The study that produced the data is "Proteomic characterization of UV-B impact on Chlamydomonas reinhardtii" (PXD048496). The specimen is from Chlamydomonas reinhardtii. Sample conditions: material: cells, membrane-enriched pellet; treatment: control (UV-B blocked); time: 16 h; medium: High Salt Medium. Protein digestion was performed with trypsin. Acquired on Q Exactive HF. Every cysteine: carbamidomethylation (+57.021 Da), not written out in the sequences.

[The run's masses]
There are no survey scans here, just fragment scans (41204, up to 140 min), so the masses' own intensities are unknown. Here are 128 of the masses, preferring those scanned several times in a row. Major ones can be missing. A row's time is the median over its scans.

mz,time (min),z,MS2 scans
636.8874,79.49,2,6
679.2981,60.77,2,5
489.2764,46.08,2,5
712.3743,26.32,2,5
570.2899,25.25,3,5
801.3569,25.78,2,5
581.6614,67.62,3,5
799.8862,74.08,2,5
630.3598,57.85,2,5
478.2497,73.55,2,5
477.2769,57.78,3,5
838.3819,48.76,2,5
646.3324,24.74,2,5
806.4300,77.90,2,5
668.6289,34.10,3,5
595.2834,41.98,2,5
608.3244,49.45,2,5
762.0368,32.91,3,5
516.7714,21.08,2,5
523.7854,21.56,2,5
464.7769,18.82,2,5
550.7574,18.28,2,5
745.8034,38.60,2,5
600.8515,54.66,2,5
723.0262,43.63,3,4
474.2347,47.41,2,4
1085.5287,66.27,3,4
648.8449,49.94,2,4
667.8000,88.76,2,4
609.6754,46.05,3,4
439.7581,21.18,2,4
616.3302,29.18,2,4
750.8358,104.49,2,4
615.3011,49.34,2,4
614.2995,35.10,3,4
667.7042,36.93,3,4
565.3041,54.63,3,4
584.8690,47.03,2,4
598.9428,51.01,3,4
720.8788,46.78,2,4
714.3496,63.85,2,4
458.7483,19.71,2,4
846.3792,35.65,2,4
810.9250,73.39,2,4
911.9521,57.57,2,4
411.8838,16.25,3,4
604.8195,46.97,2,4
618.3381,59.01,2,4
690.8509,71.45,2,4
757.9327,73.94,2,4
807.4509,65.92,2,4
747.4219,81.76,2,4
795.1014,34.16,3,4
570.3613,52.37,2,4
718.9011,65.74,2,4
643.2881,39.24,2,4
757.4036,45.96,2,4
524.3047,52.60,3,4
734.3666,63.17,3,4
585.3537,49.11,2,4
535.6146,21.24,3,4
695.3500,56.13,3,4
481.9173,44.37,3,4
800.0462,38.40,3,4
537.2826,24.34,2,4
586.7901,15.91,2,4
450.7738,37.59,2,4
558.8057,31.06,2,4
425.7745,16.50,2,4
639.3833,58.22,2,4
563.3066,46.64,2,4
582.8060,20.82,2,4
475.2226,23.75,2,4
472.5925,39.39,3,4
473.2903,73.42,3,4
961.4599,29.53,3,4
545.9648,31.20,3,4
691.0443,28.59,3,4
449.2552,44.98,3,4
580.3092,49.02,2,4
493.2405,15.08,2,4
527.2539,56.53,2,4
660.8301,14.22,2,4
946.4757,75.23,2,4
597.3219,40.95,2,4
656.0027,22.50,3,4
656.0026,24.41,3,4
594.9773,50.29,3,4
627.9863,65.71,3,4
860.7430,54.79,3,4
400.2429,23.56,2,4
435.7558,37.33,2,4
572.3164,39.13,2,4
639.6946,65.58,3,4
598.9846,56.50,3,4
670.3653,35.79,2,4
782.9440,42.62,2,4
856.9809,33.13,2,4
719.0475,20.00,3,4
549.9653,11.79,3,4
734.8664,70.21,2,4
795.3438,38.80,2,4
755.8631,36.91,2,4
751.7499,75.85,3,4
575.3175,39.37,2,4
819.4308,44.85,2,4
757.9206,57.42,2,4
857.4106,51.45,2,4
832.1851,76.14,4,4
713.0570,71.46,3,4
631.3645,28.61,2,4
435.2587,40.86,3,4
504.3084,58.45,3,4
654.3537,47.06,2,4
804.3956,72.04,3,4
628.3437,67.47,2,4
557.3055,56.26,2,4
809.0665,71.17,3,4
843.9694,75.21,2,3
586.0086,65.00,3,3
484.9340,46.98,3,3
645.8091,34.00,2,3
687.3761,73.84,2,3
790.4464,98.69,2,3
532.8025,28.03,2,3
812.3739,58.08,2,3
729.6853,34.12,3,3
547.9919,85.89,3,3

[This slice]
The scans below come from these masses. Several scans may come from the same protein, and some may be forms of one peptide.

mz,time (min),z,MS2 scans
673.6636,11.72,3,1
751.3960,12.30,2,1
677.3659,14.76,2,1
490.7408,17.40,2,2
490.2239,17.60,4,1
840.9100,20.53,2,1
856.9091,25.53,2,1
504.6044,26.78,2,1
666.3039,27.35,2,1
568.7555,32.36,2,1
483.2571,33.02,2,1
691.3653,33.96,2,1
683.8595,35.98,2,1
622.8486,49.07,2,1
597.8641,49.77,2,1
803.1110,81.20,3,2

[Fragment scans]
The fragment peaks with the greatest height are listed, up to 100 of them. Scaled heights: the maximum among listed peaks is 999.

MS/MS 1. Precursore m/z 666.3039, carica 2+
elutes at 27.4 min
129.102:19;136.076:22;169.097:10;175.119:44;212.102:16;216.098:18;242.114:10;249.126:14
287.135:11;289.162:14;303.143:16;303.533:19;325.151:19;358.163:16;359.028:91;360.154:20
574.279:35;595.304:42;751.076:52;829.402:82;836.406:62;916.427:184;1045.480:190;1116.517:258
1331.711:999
Possible peptides: {"TNAESYAWYAR": "99%"}
Source protein: Uncharacterized protein (CHLRE_07g326250v5, A0A2K3DJI9)
Ion assignments: 175.119 is y1; 595.304 is y4; 829.402 is y6; 916.427 is y7; 1045.480 is y8; 1116.517 is y9; 216.098 is b2; 287.135 is b3; 136.076 is imm(Y)

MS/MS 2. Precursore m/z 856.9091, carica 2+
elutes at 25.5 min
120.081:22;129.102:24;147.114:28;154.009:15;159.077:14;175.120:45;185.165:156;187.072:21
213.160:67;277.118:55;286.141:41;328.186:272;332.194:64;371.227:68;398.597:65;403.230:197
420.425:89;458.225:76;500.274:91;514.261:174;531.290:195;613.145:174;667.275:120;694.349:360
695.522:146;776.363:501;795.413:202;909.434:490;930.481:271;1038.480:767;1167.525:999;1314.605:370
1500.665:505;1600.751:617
Possible peptides: {"LVDAFEENTYQAGQK": "99%"}
Source protein: cGMP-dependent protein kinase (CL-PK2, Q9FXQ0)
Ion assignments: 147.114 is y1; 332.194 is y3; 403.230 is y4; 531.290 is y5; 694.349 is y6; 795.413 is y7; 909.434 is y8; 1038.480 is y9; 1167.525 is y10; 1314.605 is y11; 1500.665 is y13; 213.160 is b2; 328.186 is b3; 129.102 is y1-H2O; 514.261 is y5-NH3; 185.165 is a2; 159.077 is DA-CO internal; 187.072 is DA internal; 277.118 is FE internal; 286.141 is VDA internal; 120.081 is imm(F)

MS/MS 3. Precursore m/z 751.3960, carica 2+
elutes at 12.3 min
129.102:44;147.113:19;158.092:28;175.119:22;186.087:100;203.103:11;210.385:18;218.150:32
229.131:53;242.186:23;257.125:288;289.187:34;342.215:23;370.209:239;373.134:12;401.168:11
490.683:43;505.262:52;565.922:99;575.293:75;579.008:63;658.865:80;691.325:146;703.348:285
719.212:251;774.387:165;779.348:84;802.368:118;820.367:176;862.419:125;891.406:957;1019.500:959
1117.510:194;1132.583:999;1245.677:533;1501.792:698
Possible peptides: {"NAAIIKAEGESEAAK": "99%"}
Source protein: Prohibitin (CHLRE_12g519350v5, A8J633)
Ion assignments: 147.113 is y1; 218.150 is y2; 289.187 is y3; 505.262 is y5; 691.325 is y7; 820.367 is y8; 891.406 is y9; 1019.500 is y10; 1132.583 is y11; 1245.677 is y12; 186.087 is b2; 257.125 is b3; 370.209 is b4; 129.102 is y1-H2O; 158.092 is a2; 229.131 is a3; 342.215 is a4; 1501.792 is precursor; 242.186 is IK internal

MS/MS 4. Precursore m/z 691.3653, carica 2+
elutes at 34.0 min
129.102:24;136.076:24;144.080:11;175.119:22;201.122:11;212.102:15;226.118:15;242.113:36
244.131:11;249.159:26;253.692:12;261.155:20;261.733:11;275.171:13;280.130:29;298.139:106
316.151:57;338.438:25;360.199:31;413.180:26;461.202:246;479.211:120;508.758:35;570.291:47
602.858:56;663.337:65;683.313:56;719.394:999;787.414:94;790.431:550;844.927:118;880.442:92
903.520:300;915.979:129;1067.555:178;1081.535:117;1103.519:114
Possible peptides: {"[Formyl]-VSTYLAPGGPHVR": "40%"}
Source protein: Biotin carboxylase (CHLRE_08g359350v5, A0A2K3DGE7), if the peptide is right
Ion assignments: 175.119 is y1; 719.394 is y7; 360.199 is y7++; 790.431 is y8; 903.520 is y9; 316.151 is b3; 479.211 is b4; 663.337 is b6; 298.139 is b3-H2O; 461.202 is b4-H2O; 212.102 is PGG internal; 226.118 is APG internal; 136.076 is imm(Y)

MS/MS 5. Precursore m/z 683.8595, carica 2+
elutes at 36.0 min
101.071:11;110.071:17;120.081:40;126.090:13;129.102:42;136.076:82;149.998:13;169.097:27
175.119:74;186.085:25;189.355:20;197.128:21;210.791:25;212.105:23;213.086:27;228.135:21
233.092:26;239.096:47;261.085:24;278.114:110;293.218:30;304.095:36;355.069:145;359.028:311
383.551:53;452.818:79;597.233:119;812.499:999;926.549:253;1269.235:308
Possible peptides: {"YNYNPAISGVIR": "90%"}
Source protein: AAA+ ATPase domain-containing protein (CHLRE_16g676850v5, A0A2K3CVB9)
Ion assignments: 175.119 is y1; 812.499 is y8; 926.549 is y9; 278.114 is b2; 261.085 is b2-NH3; 169.097 is PA internal; 212.105 is NP internal; 136.076 is imm(Y)

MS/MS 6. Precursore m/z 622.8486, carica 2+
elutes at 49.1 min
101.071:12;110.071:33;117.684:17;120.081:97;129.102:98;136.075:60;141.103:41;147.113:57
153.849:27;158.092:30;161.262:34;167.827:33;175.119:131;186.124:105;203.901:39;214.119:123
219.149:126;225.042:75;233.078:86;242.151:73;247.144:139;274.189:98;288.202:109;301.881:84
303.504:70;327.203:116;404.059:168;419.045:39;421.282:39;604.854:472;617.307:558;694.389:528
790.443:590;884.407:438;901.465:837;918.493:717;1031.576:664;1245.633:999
Possible peptides: {"NVLQILSSNTR": "85%"}
Source protein: Uncharacterized protein (CHLRE_10g418500v5, A0A2K3D906)
Ion assignments: 175.119 is y1; 790.443 is y7; 918.493 is y8; 1031.576 is y9; 214.119 is b2; 327.203 is b3; 158.092 is y1-NH3; 901.465 is y8-NH3; 186.124 is a2; 242.151 is LQ internal; 101.071 is imm(Q)

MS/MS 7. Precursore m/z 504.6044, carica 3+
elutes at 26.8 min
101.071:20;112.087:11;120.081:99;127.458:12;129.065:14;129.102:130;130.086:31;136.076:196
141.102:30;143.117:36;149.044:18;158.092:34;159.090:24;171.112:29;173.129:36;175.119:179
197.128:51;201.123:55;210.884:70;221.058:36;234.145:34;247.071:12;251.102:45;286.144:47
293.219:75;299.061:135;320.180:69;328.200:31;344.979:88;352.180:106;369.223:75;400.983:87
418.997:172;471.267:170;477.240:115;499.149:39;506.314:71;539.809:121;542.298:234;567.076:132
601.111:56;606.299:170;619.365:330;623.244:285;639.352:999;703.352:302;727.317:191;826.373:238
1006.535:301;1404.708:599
Possible peptides: not identified

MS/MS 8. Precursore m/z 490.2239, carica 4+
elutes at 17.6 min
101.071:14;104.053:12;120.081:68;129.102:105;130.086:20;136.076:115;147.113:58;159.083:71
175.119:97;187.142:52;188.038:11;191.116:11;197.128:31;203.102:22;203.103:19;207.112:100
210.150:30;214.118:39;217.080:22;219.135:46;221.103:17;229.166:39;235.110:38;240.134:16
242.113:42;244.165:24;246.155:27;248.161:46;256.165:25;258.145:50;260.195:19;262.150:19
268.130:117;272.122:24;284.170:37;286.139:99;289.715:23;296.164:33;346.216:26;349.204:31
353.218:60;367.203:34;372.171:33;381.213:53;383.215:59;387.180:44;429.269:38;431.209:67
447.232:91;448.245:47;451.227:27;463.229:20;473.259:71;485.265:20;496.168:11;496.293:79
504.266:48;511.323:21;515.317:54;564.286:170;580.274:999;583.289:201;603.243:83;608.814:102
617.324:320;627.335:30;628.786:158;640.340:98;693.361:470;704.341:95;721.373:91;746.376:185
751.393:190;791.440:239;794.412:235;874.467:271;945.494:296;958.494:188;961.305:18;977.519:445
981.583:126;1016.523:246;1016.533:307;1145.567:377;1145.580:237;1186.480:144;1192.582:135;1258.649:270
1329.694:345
Possible peptides: {"VPGM[Oxidation]SDVPHAYDELM[Oxidation]HK": "90%"}
Source protein: Uncharacterized protein (CHLRE_12g499800v5, A0A2K3D3A4)
Ion assignments: 147.113 is y1; 284.170 is y2; 431.209 is y3; 580.274 is y9++; 387.180 is y9+++; 628.786 is y10++; 197.128 is b2; 603.243 is b6; 129.102 is y1-H2O; 130.086 is y1-NH3; 104.053 is imm(M); 136.076 is imm(Y)

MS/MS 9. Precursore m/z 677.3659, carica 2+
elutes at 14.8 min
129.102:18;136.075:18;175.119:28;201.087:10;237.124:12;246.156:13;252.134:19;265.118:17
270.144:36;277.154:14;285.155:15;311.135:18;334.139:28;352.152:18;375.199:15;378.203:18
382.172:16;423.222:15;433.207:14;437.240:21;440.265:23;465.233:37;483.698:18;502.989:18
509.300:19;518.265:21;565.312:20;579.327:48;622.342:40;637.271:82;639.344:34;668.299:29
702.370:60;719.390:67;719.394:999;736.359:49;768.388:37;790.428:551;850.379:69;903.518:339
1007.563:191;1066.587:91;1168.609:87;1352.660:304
Possible peptides: {"VSTYLAPGGPHVR": "99%"}
Source protein: Biotin carboxylase (CHLRE_08g359350v5, A0A2K3DGE7)
Ion assignments: 175.119 is y1; 565.312 is y5; 622.342 is y6; 719.394 is y7; 790.428 is y8; 903.518 is y9; 1066.587 is y10; 702.370 is y7-NH3; 270.144 is b3-H2O; 433.207 is b4-H2O; 237.124 is TY-CO internal; 265.118 is TY internal; 277.154 is YL internal; 334.139 is STY-H2O internal; 352.152 is STY internal; 378.203 is TYL internal; 465.233 is STYL internal; 136.075 is imm(Y)

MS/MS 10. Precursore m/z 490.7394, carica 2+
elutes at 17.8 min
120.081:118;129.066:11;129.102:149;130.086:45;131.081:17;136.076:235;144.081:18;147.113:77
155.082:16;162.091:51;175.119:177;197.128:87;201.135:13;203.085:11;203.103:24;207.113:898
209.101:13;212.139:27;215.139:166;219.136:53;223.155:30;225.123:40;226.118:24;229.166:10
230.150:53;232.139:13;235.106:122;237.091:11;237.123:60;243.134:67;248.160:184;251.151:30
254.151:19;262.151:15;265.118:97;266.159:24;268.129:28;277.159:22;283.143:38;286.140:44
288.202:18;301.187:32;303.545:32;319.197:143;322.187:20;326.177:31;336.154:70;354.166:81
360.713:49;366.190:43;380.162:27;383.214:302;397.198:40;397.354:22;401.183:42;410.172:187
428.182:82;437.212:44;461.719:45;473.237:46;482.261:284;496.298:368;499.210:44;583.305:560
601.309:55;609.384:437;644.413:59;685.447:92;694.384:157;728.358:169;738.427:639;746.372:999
Possible peptides: {"SFYTYATK": "99%"}
Source protein: Uncharacterized protein (CHLRE_09g402300v5, A8J1J8)
Ion assignments: 147.113 is y1; 248.160 is y2; 319.197 is y3; 482.261 is y4; 583.305 is y5; 746.372 is y6; 235.106 is b2; 499.210 is b4; 129.102 is y1-H2O; 130.086 is y1-NH3; 230.150 is y2-H2O; 301.187 is y3-H2O; 728.358 is y6-H2O; 380.162 is b3-H2O; 207.113 is a2; 237.123 is YT-CO internal; 265.118 is YT internal; 336.154 is TYA internal; 410.172 is YTY-H2O internal; 428.182 is YTY internal; 120.081 is imm(F); 136.076 is imm(Y)
Looks chimeric with: ELELIHAR (2+, m/z 490.78): 175.119 is y1; 243.134 is b2; 383.214 is y3; 496.298 is y4; 609.384 is y5; 738.427 is y6

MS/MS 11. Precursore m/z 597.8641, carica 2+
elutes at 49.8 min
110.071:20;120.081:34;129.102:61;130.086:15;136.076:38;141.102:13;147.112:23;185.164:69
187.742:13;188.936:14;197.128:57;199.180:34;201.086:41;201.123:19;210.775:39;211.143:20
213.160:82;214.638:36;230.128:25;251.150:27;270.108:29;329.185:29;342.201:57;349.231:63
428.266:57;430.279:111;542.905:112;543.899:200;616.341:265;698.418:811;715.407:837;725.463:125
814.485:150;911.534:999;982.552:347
Possible peptides: {"LVAPVVADLAAR": "99%"}
Source protein: Thioredoxin domain-containing protein (CHLRE_10g426400v5, A0A2K3D9J2)
Ion assignments: 430.279 is y4; 616.341 is y6; 715.407 is y7; 814.485 is y8; 911.534 is y9; 982.552 is y10; 213.160 is b2; 185.164 is a2; 197.128 is PV internal

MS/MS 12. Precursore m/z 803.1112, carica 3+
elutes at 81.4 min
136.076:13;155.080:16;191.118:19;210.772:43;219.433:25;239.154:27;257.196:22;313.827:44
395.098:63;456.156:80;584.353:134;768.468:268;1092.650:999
Possible peptides: {"AFAAVGVDPAIM[Oxidation]GVGPAVAIPAAVAR": "60%"}
Source protein: acetyl-CoA C-acyltransferase (CHLRE_17g723650v5, A8J6J6), if the peptide is right
Ion assignments: 584.353 is y6; 768.468 is y8; 1092.650 is y12; 191.118 is a2

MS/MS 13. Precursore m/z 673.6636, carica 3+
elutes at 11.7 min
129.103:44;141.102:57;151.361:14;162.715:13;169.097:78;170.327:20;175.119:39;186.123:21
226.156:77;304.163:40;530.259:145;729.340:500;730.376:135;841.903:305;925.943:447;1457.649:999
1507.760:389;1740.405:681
Possible peptides: {"APPAPKPGQSDQDVTPEER": "90%"}
Source protein: SET domain-containing protein (CHLRE_16g662500v5, A0A2K3CTL7)
Ion assignments: 175.119 is y1; 304.163 is y2; 530.259 is y4; 730.376 is y6; 1457.649 is y13; 729.340 is y13++; 841.903 is y15++; 925.943 is y17++; 169.097 is b2; 141.102 is a2; 226.156 is PK internal

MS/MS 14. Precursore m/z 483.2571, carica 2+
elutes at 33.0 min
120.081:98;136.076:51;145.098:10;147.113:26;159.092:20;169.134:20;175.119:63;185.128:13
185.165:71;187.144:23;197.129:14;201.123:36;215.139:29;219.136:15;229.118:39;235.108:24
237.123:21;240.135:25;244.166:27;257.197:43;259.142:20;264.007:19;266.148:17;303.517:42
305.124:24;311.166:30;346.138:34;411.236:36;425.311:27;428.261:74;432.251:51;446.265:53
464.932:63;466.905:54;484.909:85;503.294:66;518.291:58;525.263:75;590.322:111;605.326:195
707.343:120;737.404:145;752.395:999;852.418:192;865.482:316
Possible peptides: {"IDFSAISGR": "99%"}
Source protein: Uncharacterized protein (CHLRE_05g247950v5, A8I5S5)
Ion assignments: 175.119 is y1; 432.251 is y4; 503.294 is y5; 590.322 is y6; 737.404 is y7; 852.418 is y8; 229.118 is b2; 201.123 is a2; 120.081 is imm(F)
Looks chimeric with: VLFSEITR (2+, m/z 482.78): 518.291 is y4; 605.326 is y5; 752.395 is y6; 865.482 is y7

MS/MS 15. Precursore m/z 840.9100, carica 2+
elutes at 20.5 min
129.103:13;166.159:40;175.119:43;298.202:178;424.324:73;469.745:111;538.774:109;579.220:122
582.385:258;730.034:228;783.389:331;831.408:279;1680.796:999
Possible peptides: {"VPARQCADMMKAFR": "60%"}
Source protein: tRNA (guanine(37)-N1)-methyltransferase (CHLRE_16g672041v5, A0A2K3CU03), if the peptide is right
Ion assignments: 175.119 is y1; 783.389 is b7

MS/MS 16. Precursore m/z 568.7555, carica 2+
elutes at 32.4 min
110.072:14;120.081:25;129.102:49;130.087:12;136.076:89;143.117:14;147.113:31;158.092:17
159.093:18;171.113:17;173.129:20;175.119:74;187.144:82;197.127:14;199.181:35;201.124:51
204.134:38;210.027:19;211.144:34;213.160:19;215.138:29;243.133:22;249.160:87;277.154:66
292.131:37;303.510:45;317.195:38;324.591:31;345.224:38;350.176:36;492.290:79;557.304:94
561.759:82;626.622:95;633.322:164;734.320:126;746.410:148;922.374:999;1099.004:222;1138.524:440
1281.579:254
Possible peptides: {"TLGMDWEER": "85%"}
Source protein: Prohibitin (CHLRE_12g519350v5, A8J633)
Ion assignments: 175.119 is y1; 734.320 is y5; 922.374 is y7; 215.138 is b2; 158.092 is y1-NH3; 197.127 is b2-H2O; 187.144 is a2; 159.093 is imm(W)

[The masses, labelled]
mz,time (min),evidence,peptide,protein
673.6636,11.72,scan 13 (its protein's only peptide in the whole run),APPAPKPGQSDQDVTPEER,SET domain-containing protein (A0A2K3CTL7) (rests on one peptide)
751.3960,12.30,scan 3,NAAIIKAEGESEAAK,Prohibitin (A8J633)
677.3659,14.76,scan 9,VSTYLAPGGPHVR,Biotin carboxylase (A0A2K3DGE7)
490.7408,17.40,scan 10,SFYTYATK,Uncharacterized protein (A8J1J8)
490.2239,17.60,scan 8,VPGM[Oxidation]SDVPHAYDELM[Oxidation]HK,Uncharacterized protein (A0A2K3D3A4)
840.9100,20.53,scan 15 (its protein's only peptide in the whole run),VPARQCADMMKAFR (uncertain),"tRNA (guanine(37)-N1)-methyltransferase (A0A2K3CU03), if the peptide is right (rests on one peptide)"
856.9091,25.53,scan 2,LVDAFEENTYQAGQK,CL-PK2
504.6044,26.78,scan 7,unlabelled,-
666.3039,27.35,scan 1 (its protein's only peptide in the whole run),TNAESYAWYAR,Uncharacterized protein (A0A2K3DJI9) (rests on one peptide)
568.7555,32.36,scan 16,TLGMDWEER,Prohibitin (A8J633)
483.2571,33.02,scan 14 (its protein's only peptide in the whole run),IDFSAISGR,Uncharacterized protein (A8I5S5) (rests on one peptide)
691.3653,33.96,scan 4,[Formyl]-VSTYLAPGGPHVR (only a guess),"Biotin carboxylase (A0A2K3DGE7), if the peptide is right"
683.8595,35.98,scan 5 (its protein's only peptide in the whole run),YNYNPAISGVIR,AAA+ ATPase domain-containing protein (A0A2K3CVB9) (rests on one peptide)
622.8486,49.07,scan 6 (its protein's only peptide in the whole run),NVLQILSSNTR,Uncharacterized protein (A0A2K3D906) (rests on one peptide)
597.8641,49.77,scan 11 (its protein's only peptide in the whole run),LVAPVVADLAAR,Thioredoxin domain-containing protein (A0A2K3D9J2) (rests on one peptide)
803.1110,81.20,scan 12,AFAAVGVDPAIM[Oxidation]GVGPAVAIPAAVAR (uncertain),"acetyl-CoA C-acyltransferase (A8J6J6), if the peptide is right"

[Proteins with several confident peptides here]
- Scans 3 and 16: 2 peptides of Prohibitin (CHLRE_12g519350v5, A8J633). These scans cover residues 117-125 and 216-230 of its 282 residues.